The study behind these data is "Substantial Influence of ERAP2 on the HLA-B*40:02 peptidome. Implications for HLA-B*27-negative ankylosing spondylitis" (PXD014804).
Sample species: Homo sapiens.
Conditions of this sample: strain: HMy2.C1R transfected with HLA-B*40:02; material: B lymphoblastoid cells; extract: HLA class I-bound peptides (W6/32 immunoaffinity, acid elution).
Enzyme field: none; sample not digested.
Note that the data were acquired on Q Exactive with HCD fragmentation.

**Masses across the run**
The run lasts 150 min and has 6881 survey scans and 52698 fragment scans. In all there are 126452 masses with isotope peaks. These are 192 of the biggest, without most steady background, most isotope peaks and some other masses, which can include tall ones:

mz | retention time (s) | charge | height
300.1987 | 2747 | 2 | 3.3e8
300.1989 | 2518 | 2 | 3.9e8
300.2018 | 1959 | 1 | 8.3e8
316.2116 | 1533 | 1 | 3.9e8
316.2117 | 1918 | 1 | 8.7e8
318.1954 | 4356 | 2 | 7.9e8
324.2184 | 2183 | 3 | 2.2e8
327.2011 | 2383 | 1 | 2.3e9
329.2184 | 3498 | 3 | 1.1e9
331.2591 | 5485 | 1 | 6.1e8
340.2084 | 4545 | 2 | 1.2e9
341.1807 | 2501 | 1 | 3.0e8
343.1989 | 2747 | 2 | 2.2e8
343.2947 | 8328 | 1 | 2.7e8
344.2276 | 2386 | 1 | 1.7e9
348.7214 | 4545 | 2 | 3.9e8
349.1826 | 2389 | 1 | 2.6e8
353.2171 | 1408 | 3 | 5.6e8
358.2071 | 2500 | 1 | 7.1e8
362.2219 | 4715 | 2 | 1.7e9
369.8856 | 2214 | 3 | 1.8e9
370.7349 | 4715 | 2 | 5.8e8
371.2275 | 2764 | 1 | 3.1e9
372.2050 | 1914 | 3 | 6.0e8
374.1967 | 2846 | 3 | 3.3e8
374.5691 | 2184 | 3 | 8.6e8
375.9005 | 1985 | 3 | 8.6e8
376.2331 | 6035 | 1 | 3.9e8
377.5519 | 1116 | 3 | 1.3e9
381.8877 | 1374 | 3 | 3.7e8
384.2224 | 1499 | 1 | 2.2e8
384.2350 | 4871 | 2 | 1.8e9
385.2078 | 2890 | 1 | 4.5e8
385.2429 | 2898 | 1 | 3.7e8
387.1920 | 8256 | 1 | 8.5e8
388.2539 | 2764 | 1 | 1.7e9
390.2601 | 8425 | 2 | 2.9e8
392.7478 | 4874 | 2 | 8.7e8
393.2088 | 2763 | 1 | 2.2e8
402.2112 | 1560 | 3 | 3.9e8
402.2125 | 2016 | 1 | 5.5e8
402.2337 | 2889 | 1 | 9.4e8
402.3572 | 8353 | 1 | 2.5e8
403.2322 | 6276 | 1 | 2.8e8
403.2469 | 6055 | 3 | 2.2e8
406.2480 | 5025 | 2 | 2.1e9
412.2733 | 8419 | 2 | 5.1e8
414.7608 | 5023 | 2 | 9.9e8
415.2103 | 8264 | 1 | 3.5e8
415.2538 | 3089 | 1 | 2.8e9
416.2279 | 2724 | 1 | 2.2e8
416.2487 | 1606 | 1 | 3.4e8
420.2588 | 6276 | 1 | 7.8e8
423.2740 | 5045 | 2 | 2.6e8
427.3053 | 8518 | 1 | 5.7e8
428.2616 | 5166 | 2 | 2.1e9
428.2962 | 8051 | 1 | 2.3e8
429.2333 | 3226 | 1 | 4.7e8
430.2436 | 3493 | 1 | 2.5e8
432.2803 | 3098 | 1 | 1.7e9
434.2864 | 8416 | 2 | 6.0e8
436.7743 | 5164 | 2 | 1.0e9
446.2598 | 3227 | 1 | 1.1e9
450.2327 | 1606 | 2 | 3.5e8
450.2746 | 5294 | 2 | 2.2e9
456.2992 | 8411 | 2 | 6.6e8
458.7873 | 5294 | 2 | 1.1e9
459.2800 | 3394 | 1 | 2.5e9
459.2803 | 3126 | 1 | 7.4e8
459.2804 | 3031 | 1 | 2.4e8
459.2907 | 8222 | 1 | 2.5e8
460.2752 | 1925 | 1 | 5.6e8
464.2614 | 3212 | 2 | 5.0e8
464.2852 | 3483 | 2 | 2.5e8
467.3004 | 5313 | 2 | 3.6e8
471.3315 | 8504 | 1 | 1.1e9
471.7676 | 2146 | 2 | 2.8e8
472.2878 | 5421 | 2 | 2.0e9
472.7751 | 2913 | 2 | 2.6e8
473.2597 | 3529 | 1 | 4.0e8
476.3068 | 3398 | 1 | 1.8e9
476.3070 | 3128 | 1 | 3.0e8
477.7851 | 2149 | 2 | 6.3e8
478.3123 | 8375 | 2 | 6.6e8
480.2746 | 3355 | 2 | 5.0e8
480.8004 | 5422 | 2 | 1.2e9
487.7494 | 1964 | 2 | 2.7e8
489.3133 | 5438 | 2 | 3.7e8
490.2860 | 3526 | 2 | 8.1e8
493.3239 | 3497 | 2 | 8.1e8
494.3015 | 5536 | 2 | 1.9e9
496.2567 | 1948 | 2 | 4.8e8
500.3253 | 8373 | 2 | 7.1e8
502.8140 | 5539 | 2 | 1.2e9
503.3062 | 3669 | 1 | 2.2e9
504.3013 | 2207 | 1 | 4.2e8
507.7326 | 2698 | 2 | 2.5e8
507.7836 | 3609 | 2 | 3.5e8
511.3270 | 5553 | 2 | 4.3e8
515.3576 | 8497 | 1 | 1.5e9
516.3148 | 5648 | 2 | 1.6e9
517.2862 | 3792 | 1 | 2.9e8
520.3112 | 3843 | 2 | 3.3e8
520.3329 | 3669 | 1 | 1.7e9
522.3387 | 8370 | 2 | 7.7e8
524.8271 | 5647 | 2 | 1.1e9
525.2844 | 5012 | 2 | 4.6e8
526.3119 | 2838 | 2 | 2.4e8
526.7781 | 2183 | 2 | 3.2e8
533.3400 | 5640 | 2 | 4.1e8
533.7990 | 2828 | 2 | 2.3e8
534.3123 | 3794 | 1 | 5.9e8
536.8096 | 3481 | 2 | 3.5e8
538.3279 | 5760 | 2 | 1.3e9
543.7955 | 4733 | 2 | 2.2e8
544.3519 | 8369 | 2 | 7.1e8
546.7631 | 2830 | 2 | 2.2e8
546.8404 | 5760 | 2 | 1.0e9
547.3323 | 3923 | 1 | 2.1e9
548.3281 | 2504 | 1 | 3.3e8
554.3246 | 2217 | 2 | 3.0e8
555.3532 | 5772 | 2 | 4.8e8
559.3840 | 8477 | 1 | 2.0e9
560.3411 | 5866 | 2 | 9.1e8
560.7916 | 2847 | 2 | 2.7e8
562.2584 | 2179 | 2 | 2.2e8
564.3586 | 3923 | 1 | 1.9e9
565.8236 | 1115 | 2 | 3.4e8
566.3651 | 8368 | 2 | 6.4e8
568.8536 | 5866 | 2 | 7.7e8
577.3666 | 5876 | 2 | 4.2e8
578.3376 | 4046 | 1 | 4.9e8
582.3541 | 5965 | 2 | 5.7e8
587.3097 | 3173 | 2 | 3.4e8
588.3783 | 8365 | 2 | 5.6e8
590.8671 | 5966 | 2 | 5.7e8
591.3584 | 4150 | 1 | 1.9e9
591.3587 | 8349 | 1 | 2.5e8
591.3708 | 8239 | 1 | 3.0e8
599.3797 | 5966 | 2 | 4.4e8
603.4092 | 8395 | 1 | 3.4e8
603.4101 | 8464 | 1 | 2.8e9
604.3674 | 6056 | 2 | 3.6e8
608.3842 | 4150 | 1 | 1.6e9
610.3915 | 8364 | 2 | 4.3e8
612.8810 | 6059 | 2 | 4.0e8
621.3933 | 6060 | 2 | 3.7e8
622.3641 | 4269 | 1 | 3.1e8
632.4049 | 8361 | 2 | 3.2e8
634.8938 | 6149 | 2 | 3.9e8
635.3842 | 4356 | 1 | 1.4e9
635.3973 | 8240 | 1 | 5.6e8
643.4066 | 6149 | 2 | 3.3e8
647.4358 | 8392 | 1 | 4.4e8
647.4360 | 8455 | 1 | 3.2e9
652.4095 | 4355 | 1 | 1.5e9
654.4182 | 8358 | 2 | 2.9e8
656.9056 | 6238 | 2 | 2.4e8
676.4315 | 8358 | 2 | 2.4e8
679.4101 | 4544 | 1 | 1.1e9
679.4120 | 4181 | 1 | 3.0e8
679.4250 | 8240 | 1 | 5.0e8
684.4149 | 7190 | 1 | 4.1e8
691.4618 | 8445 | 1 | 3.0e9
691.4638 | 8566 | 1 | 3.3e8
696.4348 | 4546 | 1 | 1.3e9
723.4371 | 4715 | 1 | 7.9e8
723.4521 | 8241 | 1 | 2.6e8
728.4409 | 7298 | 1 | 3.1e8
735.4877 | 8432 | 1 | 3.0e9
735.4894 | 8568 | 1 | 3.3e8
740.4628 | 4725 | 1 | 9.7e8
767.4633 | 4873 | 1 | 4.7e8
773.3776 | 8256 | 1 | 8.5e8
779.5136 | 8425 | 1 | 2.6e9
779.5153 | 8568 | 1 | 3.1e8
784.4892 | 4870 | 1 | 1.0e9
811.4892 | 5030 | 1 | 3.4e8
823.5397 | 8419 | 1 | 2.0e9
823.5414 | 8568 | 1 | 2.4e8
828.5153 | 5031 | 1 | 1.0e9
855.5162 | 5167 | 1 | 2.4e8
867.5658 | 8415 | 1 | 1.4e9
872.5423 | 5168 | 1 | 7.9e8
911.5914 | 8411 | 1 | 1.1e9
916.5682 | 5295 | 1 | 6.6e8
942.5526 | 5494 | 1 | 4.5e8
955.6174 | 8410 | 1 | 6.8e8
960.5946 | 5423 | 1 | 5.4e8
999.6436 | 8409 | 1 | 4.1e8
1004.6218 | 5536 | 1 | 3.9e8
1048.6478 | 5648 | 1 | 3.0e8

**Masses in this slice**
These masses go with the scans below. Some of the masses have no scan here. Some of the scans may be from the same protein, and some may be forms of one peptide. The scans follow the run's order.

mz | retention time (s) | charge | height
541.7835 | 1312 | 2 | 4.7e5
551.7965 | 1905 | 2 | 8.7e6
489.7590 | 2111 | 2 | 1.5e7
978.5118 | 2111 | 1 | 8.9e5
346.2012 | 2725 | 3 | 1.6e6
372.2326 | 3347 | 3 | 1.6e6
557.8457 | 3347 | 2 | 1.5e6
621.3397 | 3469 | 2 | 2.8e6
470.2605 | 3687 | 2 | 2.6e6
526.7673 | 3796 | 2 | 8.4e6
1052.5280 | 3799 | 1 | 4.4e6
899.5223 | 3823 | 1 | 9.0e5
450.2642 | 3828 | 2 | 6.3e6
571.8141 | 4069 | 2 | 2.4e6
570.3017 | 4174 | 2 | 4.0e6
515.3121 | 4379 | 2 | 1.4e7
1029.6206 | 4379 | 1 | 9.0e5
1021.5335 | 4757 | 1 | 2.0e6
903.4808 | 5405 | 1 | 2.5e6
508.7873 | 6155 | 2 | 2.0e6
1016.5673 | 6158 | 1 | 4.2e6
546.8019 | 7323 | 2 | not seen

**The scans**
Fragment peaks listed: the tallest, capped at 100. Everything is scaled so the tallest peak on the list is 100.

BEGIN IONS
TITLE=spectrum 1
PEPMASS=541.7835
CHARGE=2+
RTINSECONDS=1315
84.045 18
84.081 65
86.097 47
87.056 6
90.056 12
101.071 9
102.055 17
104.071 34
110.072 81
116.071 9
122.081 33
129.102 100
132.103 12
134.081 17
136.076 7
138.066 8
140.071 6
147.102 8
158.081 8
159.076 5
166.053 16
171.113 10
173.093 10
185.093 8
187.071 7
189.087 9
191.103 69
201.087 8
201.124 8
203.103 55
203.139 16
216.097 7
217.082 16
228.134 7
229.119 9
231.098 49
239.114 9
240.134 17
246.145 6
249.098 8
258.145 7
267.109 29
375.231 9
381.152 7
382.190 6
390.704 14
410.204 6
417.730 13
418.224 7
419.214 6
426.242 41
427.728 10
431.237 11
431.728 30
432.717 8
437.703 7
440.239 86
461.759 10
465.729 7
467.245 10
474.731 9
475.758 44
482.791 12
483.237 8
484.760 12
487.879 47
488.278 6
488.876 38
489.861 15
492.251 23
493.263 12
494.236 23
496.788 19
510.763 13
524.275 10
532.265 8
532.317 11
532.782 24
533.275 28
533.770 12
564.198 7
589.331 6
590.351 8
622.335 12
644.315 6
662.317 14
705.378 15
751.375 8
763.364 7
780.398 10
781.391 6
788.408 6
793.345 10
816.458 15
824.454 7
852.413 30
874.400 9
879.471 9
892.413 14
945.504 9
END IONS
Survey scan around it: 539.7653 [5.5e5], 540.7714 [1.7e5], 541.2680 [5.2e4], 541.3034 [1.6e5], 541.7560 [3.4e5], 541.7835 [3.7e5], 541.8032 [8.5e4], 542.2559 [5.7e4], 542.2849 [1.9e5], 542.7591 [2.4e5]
Peaks accounted for: 246.145 [y2 +QV], 589.331 [y5 +KTN], 816.458 [y7 +NI], 945.504 [y8 +E], 267.109 [b2 +HE], 381.152 [b3 +N], 494.236 [b4 +I], 622.335 [b5 +K], 419.214 [b7 2+ +TN], 228.134 [y2-H2O], 229.119 [y2-NH3], 249.098 [b2-H2O], 474.731 [b8-NH3 2+], 239.114 [a2], 532.782 [parent-H2O 2+], 533.275 [parent-NH3 2+], 84.045 [imm(E-H2O)], 84.081 [imm(K-NH3)], 86.097 [imm(L/I)], 87.056 [imm(N)], 101.071 [imm(Q)], 102.055 [imm(E)], 110.072 [imm(H)]
Match: HENIKTNQV, 99%
From: Nuclear receptor corepressor 1 (NCOR1, O75376)

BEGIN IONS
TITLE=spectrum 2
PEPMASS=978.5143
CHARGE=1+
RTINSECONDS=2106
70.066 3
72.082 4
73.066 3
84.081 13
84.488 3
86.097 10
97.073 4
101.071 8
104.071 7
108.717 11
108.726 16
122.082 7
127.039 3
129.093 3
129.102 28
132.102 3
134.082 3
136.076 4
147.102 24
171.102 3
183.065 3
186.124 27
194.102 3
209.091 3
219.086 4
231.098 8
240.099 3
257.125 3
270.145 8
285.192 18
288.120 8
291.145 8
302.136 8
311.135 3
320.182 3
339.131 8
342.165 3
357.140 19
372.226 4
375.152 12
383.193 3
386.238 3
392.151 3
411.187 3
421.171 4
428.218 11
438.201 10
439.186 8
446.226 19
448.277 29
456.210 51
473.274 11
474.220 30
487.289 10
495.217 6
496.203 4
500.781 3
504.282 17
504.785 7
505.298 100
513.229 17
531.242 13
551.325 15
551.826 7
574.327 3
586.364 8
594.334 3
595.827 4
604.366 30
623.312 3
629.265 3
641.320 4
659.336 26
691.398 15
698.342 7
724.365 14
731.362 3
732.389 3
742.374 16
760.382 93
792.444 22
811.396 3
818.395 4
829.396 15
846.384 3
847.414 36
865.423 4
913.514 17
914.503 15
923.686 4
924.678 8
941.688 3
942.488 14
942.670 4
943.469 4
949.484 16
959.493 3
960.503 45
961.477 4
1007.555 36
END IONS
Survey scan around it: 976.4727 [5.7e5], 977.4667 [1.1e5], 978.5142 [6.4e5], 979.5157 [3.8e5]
Peaks accounted for: 132.102 [y1 +L], 320.182 [y3 +TS], 448.277 [y4 +K], 505.298 [y5 +G], 604.366 [y6 +V], 691.398 [y7 +S], 792.444 [y8 +T], 288.120 [b3 +GET], 375.152 [b4 +S], 474.220 [b5 +V], 531.242 [b6 +G], 659.336 [b7 +K], 760.382 [b8 +T], 847.414 [b9 +S], 487.289 [y5-H2O], 456.210 [b5-H2O], 513.229 [b6-H2O], 641.320 [b7-H2O], 742.374 [b8-H2O], 446.226 [a5], 732.389 [a8], 960.503 [parent-H2O], 961.477 [parent-NH3], 186.124 [int GK], 231.098 [int ET], 285.192 [int VGK], 372.226 [int SVGK], 386.238 [int VGKT], 72.082 [imm(V)], 84.081 [imm(K-NH3)], 86.097 [imm(L/I)]
Match: GETSVGKTSL, 99%
From: Midasin (MDN1, Q9NU22)

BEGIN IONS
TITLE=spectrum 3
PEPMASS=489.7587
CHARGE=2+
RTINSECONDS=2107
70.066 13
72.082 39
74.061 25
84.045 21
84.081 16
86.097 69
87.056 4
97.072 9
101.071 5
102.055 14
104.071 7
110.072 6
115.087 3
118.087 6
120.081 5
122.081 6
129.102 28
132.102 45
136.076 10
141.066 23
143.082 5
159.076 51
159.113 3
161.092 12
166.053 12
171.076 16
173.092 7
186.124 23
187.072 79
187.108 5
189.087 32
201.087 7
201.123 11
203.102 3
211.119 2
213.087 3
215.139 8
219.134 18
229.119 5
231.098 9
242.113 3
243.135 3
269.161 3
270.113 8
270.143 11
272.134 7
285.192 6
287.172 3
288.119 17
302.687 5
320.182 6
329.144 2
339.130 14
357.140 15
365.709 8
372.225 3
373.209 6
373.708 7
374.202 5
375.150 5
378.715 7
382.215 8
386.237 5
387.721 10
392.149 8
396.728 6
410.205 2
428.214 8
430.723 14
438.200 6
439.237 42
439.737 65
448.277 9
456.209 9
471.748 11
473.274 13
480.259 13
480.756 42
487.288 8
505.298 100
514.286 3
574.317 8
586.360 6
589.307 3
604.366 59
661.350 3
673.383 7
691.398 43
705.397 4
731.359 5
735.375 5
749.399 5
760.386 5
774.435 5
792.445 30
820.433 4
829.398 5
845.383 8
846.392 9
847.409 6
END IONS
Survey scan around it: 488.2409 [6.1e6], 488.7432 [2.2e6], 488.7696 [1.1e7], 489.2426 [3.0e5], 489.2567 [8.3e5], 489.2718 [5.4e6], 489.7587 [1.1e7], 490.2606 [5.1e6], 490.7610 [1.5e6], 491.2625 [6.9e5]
Same neutral mass as scan 2, in a different charge state and at about the same time. Recurring here: that scan's b9, y1, y3, y4, y5, y6, y7 and y8.
Peaks accounted for: 132.102 [y1 +L], 219.134 [y2 +S], 320.182 [y3 +T], 448.277 [y4 +K], 505.298 [y5 +G], 604.366 [y6 +V], 302.687 [y6 2+], 691.398 [y7 +S], 792.445 [y8 +T], 396.728 [y8 2+], 187.072 [b2 +GE], 288.119 [b3 +T], 375.150 [b4 +S], 760.386 [b8], 847.409 [b9 +S], 201.123 [y2-H2O], 487.288 [y5-H2O], 586.360 [y6-H2O], 673.383 [y7-H2O], 774.435 [y8-H2O], 387.721 [y8-H2O 2+], 357.140 [b4-H2O], 456.209 [b5-H2O], 829.398 [b9-H2O], 159.076 [a2], 480.756 [parent-H2O 2+], 159.113 [int SV-CO], 161.092 [int TS-CO], 171.076 [int TS-H2O], 186.124 [int GK], 187.108 [int SV], 189.087 [int TS], 203.102 [int ET-CO], 213.087 [int ET-H2O], 231.098 [int ET], 269.161 [int GKT-H2O], 285.192 [int VGK], 287.172 [int GKT], 372.225 [int SVGK], 374.202 [int GKTS], 72.082 [imm(V)], 74.061 [imm(T)], 84.045 [imm(E-H2O)], 84.081 [imm(K-NH3)], 86.097 [imm(L/I)], 102.055 [imm(E)]
Match: GETSVGKTSL, 99%
From: Midasin (MDN1, Q9NU22)

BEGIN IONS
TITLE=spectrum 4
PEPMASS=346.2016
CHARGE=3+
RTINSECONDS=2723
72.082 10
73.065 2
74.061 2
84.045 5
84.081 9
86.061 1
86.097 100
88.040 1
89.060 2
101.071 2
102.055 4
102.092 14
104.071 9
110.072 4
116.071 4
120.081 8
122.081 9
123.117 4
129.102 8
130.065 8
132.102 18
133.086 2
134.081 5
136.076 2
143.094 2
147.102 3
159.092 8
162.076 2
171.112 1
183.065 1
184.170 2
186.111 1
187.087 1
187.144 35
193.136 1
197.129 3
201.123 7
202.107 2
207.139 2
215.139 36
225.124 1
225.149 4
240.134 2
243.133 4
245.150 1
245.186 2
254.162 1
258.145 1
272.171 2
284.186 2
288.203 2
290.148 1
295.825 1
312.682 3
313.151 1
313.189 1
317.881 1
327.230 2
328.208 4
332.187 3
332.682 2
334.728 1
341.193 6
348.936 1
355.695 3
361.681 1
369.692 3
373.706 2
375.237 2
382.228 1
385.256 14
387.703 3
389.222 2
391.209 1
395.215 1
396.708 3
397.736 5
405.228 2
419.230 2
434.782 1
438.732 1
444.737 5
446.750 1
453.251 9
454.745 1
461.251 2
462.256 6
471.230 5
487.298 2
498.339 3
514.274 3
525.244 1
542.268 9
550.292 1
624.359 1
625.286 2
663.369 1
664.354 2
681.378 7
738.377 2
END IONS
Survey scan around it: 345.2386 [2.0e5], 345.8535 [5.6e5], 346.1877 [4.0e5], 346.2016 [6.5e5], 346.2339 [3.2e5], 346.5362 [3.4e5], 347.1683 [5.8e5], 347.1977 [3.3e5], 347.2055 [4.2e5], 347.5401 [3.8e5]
Peaks accounted for: 132.102 [y1 +L], 487.298 [y4 +RAQ], 624.359 [y5 +H], 312.682 [y5 2+], 681.378 [y6 +G], 341.193 [y6 2+], 397.736 [y7 2+ +L], 462.256 [y8 2+ +E], 243.133 [b2 +LE], 550.292 [b5 +LGH], 389.222 [b7 2+ +RA], 453.251 [b8 2+ +Q], 313.189 [y3-H2O], 664.354 [y6-NH3], 332.682 [y6-NH3 2+], 225.124 [b2-H2O], 444.737 [b8-NH3 2+], 215.139 [a2], 171.112 [int LG], 84.045 [imm(E-H2O)], 86.097 [imm(L/I)], 101.071 [imm(Q)], 102.055 [imm(E)], 110.072 [imm(H)]
Match: LELGHRAQL, 99%
From: Protein ENL (MLLT1, Q03111)

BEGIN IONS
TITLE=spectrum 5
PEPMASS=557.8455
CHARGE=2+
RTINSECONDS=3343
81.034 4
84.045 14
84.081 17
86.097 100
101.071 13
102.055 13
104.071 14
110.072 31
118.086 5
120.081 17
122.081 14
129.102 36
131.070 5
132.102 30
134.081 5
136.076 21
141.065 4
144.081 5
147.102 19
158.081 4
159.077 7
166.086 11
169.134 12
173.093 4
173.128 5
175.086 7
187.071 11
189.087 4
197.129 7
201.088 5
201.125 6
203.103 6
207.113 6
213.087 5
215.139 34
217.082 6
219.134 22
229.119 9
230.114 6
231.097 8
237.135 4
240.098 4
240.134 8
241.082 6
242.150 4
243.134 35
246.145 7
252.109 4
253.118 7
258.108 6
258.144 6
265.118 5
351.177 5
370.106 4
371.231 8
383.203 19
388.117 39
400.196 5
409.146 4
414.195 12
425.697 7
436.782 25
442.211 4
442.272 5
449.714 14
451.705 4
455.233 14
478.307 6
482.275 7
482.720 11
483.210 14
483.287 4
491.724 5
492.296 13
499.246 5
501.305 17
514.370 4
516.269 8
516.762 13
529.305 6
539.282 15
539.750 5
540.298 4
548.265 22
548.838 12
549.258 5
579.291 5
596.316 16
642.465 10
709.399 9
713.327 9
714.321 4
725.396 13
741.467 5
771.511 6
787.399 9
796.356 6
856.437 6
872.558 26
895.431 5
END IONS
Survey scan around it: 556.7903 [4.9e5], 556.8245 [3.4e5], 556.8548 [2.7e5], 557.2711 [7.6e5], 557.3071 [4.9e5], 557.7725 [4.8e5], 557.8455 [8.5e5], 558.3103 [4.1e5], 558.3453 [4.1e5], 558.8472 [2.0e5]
Peaks accounted for: 132.102 [y1 +L], 514.370 [y4 +RLL], 642.465 [y5 +K], 771.511 [y6 +E], 872.558 [y7 +T], 436.782 [y7 2+], 501.305 [y8 2+ +E], 243.134 [b2 +LE], 492.296 [b8 2+], 483.287 [b8-H2O 2+], 215.139 [a2], 548.838 [parent-H2O 2+], 84.045 [imm(E-H2O)], 84.081 [imm(K-NH3)], 86.097 [imm(L/I)], 102.055 [imm(E)]
Match: LETEKRLLL, 99%
From: Tetratricopeptide repeat protein 12 (TTC12, Q9H892)

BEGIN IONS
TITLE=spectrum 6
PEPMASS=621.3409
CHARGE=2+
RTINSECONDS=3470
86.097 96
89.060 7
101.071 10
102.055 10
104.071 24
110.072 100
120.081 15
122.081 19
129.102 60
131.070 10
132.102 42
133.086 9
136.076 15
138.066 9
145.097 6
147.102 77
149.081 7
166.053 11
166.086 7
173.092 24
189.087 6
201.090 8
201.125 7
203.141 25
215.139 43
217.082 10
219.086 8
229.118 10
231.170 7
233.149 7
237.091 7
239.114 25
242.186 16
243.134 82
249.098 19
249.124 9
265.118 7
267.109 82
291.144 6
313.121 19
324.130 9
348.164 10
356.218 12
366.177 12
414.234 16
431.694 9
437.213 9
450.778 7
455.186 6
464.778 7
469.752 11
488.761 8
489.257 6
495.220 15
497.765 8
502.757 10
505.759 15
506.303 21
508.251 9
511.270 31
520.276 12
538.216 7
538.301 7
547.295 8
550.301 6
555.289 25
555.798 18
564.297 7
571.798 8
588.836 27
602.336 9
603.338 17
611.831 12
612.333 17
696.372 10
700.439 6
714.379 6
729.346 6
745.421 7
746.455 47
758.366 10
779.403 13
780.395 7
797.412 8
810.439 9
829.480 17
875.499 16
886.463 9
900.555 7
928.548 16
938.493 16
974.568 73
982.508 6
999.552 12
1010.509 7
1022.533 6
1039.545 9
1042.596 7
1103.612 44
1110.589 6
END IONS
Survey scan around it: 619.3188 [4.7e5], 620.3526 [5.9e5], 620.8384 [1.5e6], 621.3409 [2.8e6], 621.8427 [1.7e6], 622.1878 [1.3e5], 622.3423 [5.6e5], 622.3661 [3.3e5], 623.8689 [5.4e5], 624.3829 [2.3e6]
Peaks accounted for: 132.102 [y1 +L], 203.141 [y2 +A], 758.366 [y7], 886.463 [y8 +K], 999.552 [y9 +L], 243.134 [b2 +LE], 356.218 [b3 +L], 810.439 [b7], 938.493 [b8 +Q], 469.752 [b8 2+], 1039.545 [b9 +T], 520.276 [b9 2+], 1110.589 [b10 +A], 555.798 [b10 2+], 414.234 [y4-H2O], 982.508 [y9-NH3], 1022.533 [b9-NH3], 511.270 [b9-H2O 2+], 215.139 [a2], 612.333 [parent-H2O 2+], 455.186 [int PDNQ], 86.097 [imm(L/I)], 101.071 [imm(Q)], 102.055 [imm(E)]
Match: LELKPDNQTAL, 99%
From: Peroxisomal targeting signal 1 receptor (PEX5, P50542)

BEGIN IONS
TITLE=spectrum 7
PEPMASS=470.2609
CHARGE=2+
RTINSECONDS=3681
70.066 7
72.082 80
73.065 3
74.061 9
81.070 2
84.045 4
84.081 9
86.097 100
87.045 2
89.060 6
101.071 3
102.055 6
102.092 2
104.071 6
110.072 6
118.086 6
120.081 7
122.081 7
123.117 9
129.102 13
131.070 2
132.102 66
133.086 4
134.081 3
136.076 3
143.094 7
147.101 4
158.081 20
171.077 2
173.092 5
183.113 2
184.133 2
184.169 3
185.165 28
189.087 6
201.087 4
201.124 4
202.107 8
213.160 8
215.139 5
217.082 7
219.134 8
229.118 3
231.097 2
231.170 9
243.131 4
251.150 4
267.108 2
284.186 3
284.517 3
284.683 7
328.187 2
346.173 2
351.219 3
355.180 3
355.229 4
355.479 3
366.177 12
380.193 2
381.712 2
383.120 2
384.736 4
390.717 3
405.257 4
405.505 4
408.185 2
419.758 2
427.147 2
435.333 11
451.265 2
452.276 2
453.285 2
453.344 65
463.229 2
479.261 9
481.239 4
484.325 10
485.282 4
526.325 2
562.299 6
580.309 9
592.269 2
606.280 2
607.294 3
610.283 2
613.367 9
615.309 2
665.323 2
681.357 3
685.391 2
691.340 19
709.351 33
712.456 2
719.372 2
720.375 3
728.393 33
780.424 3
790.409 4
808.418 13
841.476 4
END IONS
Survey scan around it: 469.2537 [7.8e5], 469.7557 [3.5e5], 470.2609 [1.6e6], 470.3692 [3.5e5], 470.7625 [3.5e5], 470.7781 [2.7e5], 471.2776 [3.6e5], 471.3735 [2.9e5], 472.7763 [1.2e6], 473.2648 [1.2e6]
Peaks accounted for: 132.102 [y1 +L], 231.170 [y2 +V], 229.118 [b2 +VE], 366.177 [b3 +H], 479.261 [b4 +L], 580.309 [b5 +T], 709.351 [b6 +E], 355.180 [b6 2+], 808.418 [b7 +V], 213.160 [y2-H2O], 562.299 [b5-H2O], 691.340 [b6-H2O], 346.173 [b6-H2O 2+], 790.409 [b7-H2O], 201.124 [a2], 451.265 [a4], 681.357 [a6], 780.424 [a7], 215.139 [int LT], 231.097 [int TE], 251.150 [int HL], 267.108 [int EH], 380.193 [int EHL], 481.239 [int EHLT], 72.082 [imm(V)], 74.061 [imm(T)], 84.045 [imm(E-H2O)], 86.097 [imm(L/I)], 102.055 [imm(E)], 110.072 [imm(H)]
Match: VEHLTEVL, 98%
From: Coiled-coil domain-containing protein 138 (CCDC138, Q96M89)

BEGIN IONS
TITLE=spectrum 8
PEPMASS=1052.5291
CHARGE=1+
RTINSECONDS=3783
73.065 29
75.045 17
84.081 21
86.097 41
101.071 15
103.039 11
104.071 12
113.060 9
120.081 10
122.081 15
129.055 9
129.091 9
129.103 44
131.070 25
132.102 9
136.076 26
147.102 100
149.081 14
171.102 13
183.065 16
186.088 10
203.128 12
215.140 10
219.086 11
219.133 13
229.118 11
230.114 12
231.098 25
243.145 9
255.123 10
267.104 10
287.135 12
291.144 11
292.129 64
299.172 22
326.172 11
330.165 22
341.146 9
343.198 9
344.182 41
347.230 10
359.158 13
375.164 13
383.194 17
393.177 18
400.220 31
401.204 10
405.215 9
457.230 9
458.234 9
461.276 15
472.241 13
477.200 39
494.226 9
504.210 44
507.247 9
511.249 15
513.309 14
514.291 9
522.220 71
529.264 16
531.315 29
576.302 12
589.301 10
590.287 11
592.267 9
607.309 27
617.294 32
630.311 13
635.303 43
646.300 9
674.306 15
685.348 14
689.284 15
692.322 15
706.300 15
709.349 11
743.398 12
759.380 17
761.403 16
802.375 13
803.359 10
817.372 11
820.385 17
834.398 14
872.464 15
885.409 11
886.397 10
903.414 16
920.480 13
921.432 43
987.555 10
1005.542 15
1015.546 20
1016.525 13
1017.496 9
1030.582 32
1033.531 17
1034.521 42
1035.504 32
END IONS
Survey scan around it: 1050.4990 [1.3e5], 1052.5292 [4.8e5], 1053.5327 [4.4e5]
Peaks accounted for: 132.102 [y1 +L], 219.133 [y2 +S], 347.230 [y3 +K], 461.276 [y4 +N], 576.302 [y5 +D], 330.165 [b3 +SEL], 592.267 [b5 +FD], 706.300 [b6 +N], 834.398 [b7 +K], 921.432 [b8 +S], 689.284 [b6-NH3], 817.372 [b7-NH3], 903.414 [b8-H2O], 1034.521 [parent-H2O], 1035.504 [parent-NH3], 84.081 [imm(K-NH3)], 86.097 [imm(L/I)], 120.081 [imm(F)]
Match: SELFDNKSL, 95%
From: Disks large-associated protein 5 (DLGAP5, Q15398)
Likely co-fragmented peptide: YQTEIGQTL (1+), giving 292.129 [b2], 393.177 [b3], 522.220 [b4], 531.315 [y5], 635.303 [b5], 692.322 [b6], 761.403 [y7], 820.385 [b7]

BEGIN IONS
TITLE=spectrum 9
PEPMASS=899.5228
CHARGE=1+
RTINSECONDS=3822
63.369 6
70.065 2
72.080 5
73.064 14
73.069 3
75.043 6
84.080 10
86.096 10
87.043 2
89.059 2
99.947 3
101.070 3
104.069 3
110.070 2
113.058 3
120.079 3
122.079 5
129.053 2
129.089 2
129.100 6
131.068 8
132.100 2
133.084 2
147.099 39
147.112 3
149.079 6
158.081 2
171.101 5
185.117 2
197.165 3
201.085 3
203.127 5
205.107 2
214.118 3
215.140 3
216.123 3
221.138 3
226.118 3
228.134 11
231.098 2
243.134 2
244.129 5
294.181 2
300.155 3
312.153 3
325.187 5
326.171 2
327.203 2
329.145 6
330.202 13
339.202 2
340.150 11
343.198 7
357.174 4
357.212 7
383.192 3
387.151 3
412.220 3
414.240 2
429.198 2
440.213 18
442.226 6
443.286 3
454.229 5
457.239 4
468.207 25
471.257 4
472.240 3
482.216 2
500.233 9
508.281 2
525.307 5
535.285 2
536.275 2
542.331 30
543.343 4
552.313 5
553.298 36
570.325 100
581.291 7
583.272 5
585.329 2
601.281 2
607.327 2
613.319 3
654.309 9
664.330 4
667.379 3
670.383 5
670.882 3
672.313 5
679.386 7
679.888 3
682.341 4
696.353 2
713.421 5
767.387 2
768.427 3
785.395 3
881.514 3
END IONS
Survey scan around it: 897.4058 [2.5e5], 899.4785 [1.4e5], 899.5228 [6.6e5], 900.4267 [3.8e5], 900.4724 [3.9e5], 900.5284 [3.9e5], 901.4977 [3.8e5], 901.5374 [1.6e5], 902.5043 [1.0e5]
Peaks accounted for: 132.100 [y1 +L], 330.202 [y3 +PT], 443.286 [y4 +I], 244.129 [b2 +KD], 343.198 [b3 +V], 457.239 [b4 +N], 570.325 [b5 +I], 667.379 [b6 +P], 768.427 [b7 +T], 215.140 [y2-H2O], 440.213 [b4-NH3], 552.313 [b5-H2O], 553.298 [b5-NH3], 542.331 [a5], 881.514 [parent-H2O], 325.187 [int NIP], 327.203 [int VNI], 329.145 [int DVN], 442.226 [int DVNI], 70.065 [imm(P)], 72.080 [imm(V)], 84.080 [imm(K-NH3)], 86.096 [imm(L/I)]
Match: KDVNIPTL, 99%
From: Disks large-associated protein 5 (DLGAP5, Q15398)

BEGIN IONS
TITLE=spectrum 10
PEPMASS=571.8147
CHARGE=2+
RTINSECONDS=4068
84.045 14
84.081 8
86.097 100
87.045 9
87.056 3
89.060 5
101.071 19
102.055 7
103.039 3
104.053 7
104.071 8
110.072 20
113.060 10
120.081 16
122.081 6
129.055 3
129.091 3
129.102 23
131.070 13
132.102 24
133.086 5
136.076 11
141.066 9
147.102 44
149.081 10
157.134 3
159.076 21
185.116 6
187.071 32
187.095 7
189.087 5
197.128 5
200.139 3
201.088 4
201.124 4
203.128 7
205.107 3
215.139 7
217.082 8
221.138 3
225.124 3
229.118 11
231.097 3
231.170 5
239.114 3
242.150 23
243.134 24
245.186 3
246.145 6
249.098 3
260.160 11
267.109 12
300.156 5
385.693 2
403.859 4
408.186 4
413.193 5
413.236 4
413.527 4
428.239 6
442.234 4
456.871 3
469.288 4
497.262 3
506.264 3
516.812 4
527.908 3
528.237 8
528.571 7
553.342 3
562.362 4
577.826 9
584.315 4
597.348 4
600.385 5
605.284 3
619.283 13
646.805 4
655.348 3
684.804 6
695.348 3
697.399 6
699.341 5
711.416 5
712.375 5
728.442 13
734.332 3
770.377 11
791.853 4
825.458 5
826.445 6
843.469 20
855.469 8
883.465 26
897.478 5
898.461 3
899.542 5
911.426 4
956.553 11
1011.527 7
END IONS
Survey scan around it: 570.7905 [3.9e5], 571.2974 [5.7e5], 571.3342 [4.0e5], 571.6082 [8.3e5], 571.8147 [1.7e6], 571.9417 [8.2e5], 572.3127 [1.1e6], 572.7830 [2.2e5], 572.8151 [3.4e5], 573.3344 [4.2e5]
Peaks accounted for: 132.102 [y1 +L], 260.160 [y2 +Q], 600.385 [y5 +RAL], 728.442 [y6 +Q], 843.469 [y7 +D], 956.553 [y8 +L], 187.071 [b2 +GE], 300.156 [b3 +L], 699.341 [b6 +DQR], 770.377 [b7 +A], 385.693 [b7 2+], 883.465 [b8 +L], 442.234 [b8 2+], 1011.527 [b9 +Q], 506.264 [b9 2+], 242.150 [y2-H2O], 243.134 [y2-NH3], 711.416 [y6-NH3], 825.458 [y7-H2O], 826.445 [y7-NH3], 413.236 [y7-H2O 2+], 497.262 [b9-H2O 2+], 159.076 [a2], 855.469 [a8], 469.288 [int QRAL], 84.045 [imm(E-H2O)], 86.097 [imm(L/I)], 101.071 [imm(Q)], 102.055 [imm(E)]
Match: GELDQRALQL, 99%
From: Midasin (MDN1, Q9NU22)

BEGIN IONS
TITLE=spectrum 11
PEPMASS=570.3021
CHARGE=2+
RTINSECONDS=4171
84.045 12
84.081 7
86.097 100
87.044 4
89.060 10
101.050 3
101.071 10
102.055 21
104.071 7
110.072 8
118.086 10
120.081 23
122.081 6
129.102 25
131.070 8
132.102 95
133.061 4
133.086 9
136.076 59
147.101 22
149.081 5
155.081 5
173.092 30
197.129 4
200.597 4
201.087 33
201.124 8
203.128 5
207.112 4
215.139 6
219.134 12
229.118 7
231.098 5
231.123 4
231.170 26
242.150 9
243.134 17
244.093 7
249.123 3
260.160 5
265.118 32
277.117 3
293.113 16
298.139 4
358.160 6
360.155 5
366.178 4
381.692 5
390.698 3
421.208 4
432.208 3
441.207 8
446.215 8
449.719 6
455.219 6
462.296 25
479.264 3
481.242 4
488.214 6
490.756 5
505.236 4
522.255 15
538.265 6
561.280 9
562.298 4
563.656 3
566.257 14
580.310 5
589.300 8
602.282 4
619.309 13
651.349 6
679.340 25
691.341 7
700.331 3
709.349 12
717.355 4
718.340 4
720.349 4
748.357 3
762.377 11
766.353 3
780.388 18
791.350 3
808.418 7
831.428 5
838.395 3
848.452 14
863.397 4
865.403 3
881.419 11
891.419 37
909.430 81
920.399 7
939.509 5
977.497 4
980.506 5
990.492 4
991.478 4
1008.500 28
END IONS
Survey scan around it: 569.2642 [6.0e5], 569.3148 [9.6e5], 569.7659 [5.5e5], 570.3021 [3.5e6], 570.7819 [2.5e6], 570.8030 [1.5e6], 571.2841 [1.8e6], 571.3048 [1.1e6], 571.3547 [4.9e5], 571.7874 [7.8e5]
Compared with scan 7, the neutral mass is about 200.08 Da heavier. The peaks in common include that scan's y1 and y2. Moved by the same mass, divided by the ion's charge: scan 7's b3 to 566.257 (b5 here), b4 to 679.340 (b6 here), b5 to 780.388 (b7 here), b6 to 909.430 (b8 here), b6 2+ to 455.219 (b8 2+ here).
Peaks accounted for: 132.102 [y1 +L], 231.170 [y2 +V], 939.509 [y8], 201.087 [b2 +AE], 566.257 [b5 +VEH], 679.340 [b6 +L], 780.388 [b7 +T], 390.698 [b7 2+], 909.430 [b8 +E], 455.219 [b8 2+], 1008.500 [b9 +V], 762.377 [b7-H2O], 381.692 [b7-H2O 2+], 891.419 [b8-H2O], 446.215 [b8-H2O 2+], 990.492 [b9-H2O], 173.092 [a2], 538.265 [a5], 651.349 [a6], 980.506 [a9], 197.129 [int LT-H2O], 201.124 [int EV-CO], 215.139 [int LT], 229.118 [int EV], 231.098 [int TE], 358.160 [int EVE], 366.178 [int VEH], 479.264 [int VEHL], 481.242 [int EHLT], 84.045 [imm(E-H2O)], 86.097 [imm(L/I)], 102.055 [imm(E)], 110.072 [imm(H)]
Match: AEVEHLTEVL, 99%
From: Coiled-coil domain-containing protein 138 (CCDC138, Q96M89)
Likely co-fragmented peptide: YEKTPFDQL (2+), giving 260.160 [y2], 293.113 [b2], 421.208 [b3], 522.255 [b4], 619.309 [b5], 848.452 [y7], 977.497 [y8]

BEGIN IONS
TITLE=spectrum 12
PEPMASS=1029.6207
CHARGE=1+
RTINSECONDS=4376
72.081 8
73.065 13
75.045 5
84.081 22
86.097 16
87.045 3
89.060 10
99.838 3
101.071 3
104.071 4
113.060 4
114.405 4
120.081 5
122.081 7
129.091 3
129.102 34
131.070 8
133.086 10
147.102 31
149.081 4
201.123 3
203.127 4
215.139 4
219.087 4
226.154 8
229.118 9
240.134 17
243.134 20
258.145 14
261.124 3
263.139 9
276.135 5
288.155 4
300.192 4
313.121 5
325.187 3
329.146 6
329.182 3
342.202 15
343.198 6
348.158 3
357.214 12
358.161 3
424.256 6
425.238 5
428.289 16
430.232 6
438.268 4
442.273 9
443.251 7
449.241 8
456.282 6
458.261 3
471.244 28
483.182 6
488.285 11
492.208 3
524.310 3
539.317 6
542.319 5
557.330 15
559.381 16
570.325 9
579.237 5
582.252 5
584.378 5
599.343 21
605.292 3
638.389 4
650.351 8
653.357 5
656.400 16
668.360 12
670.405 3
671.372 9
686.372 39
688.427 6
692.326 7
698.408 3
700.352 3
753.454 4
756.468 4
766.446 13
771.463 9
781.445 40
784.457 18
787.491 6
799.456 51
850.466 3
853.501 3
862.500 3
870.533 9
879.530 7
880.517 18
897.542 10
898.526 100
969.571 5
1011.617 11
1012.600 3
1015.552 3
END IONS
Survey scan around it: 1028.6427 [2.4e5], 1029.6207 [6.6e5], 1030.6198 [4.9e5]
Peaks accounted for: 559.381 [y5], 688.427 [y6 +E], 787.491 [y7 +V], 243.134 [b2 +LE], 342.202 [b3 +V], 471.244 [b4 +E], 599.343 [b5 +K], 686.372 [b6 +S], 799.456 [b7 +L], 898.526 [b8 +V], 668.360 [b6-H2O], 781.445 [b7-H2O], 880.517 [b8-H2O], 215.139 [a2], 443.251 [a4], 771.463 [a7], 870.533 [a8], 1011.617 [parent-H2O], 1012.600 [parent-NH3], 201.123 [int SL], 229.118 [int EV], 240.134 [int EK-H2O], 258.145 [int EK], 300.192 [int SLV], 357.214 [int VEK], 358.161 [int EVE], 428.289 [int KSLV], 458.261 [int EKSL], 72.081 [imm(V)], 84.081 [imm(K-NH3)], 86.097 [imm(L/I)]
Match: LEVEKSLVL, 99%
From: Midasin (MDN1, Q9NU22)

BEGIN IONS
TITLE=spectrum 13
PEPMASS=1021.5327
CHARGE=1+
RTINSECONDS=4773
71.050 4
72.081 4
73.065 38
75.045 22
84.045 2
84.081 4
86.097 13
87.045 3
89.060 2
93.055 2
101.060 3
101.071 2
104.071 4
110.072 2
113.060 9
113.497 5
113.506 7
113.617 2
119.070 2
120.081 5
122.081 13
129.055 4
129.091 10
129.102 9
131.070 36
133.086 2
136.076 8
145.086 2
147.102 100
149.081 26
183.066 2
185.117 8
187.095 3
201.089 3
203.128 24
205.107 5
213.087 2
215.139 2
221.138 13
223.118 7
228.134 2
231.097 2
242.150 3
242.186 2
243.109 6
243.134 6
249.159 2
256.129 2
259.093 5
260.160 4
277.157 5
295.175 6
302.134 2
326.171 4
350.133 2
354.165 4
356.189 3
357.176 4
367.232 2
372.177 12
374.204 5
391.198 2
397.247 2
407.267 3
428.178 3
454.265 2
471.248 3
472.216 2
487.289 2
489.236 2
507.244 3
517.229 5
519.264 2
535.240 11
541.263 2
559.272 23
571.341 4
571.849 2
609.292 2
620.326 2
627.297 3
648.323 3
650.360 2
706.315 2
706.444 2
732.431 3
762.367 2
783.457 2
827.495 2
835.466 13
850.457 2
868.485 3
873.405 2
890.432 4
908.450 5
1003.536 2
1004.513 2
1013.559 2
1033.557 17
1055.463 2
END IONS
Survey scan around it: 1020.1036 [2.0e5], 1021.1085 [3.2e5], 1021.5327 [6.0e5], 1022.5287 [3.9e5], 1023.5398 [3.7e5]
Peaks accounted for: 260.160 [y2 +QI], 487.289 [y4 +AR], 908.450 [y7 +EYE], 243.134 [b2 +LE], 535.240 [b4 +YE], 762.367 [b6 +AR], 890.432 [b7 +Q], 242.150 [y2-H2O], 517.229 [b4-H2O], 873.405 [b7-NH3], 215.139 [a2], 507.244 [a4], 1003.536 [parent-H2O], 1004.513 [parent-NH3], 84.045 [imm(E-H2O)], 86.097 [imm(L/I)], 101.071 [imm(Q)], 136.076 [imm(Y)]
Match: LEYEARQI, 80%
From: Adenomatous polyposis coli protein (APC, P25054), if the peptide is right

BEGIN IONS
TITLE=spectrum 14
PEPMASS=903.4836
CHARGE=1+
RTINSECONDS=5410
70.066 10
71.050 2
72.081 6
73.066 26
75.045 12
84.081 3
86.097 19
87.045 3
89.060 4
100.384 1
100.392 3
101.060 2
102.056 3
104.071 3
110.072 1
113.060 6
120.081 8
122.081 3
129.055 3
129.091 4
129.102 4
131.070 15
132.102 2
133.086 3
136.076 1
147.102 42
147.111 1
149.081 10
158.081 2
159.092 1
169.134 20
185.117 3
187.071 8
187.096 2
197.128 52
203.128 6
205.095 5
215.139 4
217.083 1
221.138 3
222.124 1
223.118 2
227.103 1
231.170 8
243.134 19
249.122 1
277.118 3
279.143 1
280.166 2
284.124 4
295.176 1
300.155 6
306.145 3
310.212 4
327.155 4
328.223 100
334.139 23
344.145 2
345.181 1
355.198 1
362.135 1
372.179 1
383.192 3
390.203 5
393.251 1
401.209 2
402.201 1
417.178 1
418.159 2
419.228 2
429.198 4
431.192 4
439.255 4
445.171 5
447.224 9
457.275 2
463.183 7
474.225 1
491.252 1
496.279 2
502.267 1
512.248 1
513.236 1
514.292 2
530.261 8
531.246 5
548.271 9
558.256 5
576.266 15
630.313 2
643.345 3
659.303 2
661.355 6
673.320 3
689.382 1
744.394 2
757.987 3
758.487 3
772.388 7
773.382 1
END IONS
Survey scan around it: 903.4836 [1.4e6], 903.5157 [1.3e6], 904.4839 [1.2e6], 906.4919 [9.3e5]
Peaks accounted for: 132.102 [y1 +L], 231.170 [y2 +V], 328.223 [y3 +P], 514.292 [y5 +GE], 661.355 [y6 +F], 243.134 [b2 +LE], 390.203 [b3 +F], 447.224 [b4 +G], 576.266 [b5 +E], 673.320 [b6 +P], 772.388 [b7 +V], 310.212 [y3-H2O], 439.255 [y4-H2O], 496.279 [y5-H2O], 643.345 [y6-H2O], 558.256 [b5-H2O], 215.139 [a2], 419.228 [a4], 548.271 [a5], 744.394 [a7], 284.124 [int GEP], 334.139 [int EFG], 383.192 [int GEPV], 431.192 [int FGEP], 463.183 [int EFGE], 70.066 [imm(P)], 72.081 [imm(V)], 86.097 [imm(L/I)], 102.056 [imm(E)], 120.081 [imm(F)]
Match: LEFGEPVL, 99%
From: Midasin (MDN1, Q9NU22)

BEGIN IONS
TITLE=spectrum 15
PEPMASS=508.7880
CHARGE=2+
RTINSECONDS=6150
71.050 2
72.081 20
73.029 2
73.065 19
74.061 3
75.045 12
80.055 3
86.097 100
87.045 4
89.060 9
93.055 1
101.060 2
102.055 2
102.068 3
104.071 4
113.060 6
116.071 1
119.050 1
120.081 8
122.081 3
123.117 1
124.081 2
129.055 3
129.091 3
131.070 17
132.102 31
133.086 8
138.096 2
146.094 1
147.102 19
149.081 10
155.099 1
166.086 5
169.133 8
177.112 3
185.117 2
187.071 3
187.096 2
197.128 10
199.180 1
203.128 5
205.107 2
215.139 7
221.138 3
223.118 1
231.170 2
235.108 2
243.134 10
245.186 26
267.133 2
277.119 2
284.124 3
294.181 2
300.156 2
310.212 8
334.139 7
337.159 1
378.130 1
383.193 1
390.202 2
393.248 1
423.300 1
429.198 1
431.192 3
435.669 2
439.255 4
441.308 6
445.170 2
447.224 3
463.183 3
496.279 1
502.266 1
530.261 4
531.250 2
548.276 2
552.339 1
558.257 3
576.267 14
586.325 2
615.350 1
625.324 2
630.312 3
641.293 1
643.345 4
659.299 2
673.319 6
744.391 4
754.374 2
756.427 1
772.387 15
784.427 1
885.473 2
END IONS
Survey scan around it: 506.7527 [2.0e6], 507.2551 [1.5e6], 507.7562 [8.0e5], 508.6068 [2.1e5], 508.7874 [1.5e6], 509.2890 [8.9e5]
Against scan 14, the neutral mass is about 113.09 Da heavier. Shared peaks include that scan's b2, b3, b4, b5, b6, b7 and y1. Shifted by that mass: that scan's y3 to 441.308 (y4 here).
Peaks accounted for: 132.102 [y1 +L], 245.186 [y2 +L], 441.308 [y4 +PV], 243.134 [b2 +LE], 390.202 [b3 +F], 447.224 [b4 +G], 576.267 [b5 +E], 673.319 [b6 +P], 772.387 [b7 +V], 885.473 [b8 +L], 423.300 [y4-H2O], 552.339 [y5-H2O], 756.427 [y7-H2O], 558.257 [b5-H2O], 754.374 [b7-H2O], 215.139 [a2], 744.391 [a7], 169.133 [int PV-CO], 187.071 [int GE], 197.128 [int PV], 277.119 [int EF], 284.124 [int GEP], 310.212 [int PVL], 334.139 [int EFG], 383.193 [int GEPV], 431.192 [int FGEP], 439.255 [int EPVL], 463.183 [int EFGE], 72.081 [imm(V)], 86.097 [imm(L/I)], 102.055 [imm(E)], 120.081 [imm(F)]
Match: LEFGEPVLL, 99%
From: Midasin (MDN1, Q9NU22)

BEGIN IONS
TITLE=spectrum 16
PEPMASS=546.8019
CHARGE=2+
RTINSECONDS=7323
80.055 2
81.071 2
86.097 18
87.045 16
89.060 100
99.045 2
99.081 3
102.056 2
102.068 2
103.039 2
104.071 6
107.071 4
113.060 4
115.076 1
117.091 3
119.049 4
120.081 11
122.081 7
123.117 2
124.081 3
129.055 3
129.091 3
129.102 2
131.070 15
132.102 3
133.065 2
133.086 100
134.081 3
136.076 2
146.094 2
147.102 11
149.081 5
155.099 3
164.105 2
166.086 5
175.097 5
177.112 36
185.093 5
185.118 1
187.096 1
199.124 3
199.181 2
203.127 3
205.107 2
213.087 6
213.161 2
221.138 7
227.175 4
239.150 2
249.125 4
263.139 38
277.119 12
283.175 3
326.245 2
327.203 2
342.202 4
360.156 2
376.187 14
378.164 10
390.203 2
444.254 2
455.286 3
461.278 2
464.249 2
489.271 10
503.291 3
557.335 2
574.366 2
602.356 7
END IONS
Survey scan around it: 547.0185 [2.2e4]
Peaks accounted for: 166.086 [y1 +F], 263.139 [y2 +P], 378.164 [y3 +D], 277.119 [b2 +FE], 376.187 [b3 +V], 489.271 [b4 +I], 602.356 [b5 +L], 360.156 [y3-H2O], 249.125 [a2], 461.278 [a4], 326.245 [int VIL], 342.202 [int EVI], 455.286 [int EVIL], 86.097 [imm(L/I)], 102.056 [imm(E)], 120.081 [imm(F)]
Match: FEVILIDPF, 99%
From: Large ribosomal subunit protein eL15 (RPL15, P61313)

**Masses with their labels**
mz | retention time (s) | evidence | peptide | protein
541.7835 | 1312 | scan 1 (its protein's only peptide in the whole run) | HENIKTNQV | NCOR1 (rests on one peptide)
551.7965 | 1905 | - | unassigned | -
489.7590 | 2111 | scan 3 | GETSVGKTSL | MDN1
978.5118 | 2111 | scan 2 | GETSVGKTSL | MDN1
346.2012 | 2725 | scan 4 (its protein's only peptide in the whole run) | LELGHRAQL | MLLT1 (rests on one peptide)
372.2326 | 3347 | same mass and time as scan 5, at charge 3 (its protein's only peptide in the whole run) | LETEKRLLL | TTC12 (rests on one peptide)
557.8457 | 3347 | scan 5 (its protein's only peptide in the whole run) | LETEKRLLL | TTC12 (rests on one peptide)
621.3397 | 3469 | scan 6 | LELKPDNQTAL | PEX5
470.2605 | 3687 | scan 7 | VEHLTEVL | CCDC138
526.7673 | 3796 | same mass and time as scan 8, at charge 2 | SELFDNKSL | DLGAP5
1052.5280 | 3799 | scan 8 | SELFDNKSL | DLGAP5
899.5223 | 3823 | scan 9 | KDVNIPTL | DLGAP5
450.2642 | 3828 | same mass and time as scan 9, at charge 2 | KDVNIPTL | DLGAP5
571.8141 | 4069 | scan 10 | GELDQRALQL | MDN1
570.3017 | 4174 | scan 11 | AEVEHLTEVL | CCDC138
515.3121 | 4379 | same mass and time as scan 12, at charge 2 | LEVEKSLVL | MDN1
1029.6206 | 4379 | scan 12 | LEVEKSLVL | MDN1
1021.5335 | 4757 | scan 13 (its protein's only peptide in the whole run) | LEYEARQI (uncertain) | APC, if the peptide is right (rests on one peptide)
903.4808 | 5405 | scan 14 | LEFGEPVL | MDN1
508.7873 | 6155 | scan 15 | LEFGEPVLL | MDN1
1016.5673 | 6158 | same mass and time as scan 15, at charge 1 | LEFGEPVLL | MDN1
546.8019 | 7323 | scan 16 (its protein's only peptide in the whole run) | FEVILIDPF | RPL15 (rests on one peptide)

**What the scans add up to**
- Scans 2, 3, 10, 12, 14 and 15: 5 peptides of Midasin (MDN1, Q9NU22). These scans cover residues 1084-1093, 1380-1388, 1485-1493 and 3514-3523 of its 5596 residues.
- Scans 7 and 11: 2 peptides of Coiled-coil domain-containing protein 138 (CCDC138, Q96M89). These scans cover residues 249-258 of its 665 residues.
- Scans 8 and 9: 2 peptides of Disks large-associated protein 5 (DLGAP5, Q15398). These scans cover residues 48-55 and 789-797 of its 846 residues.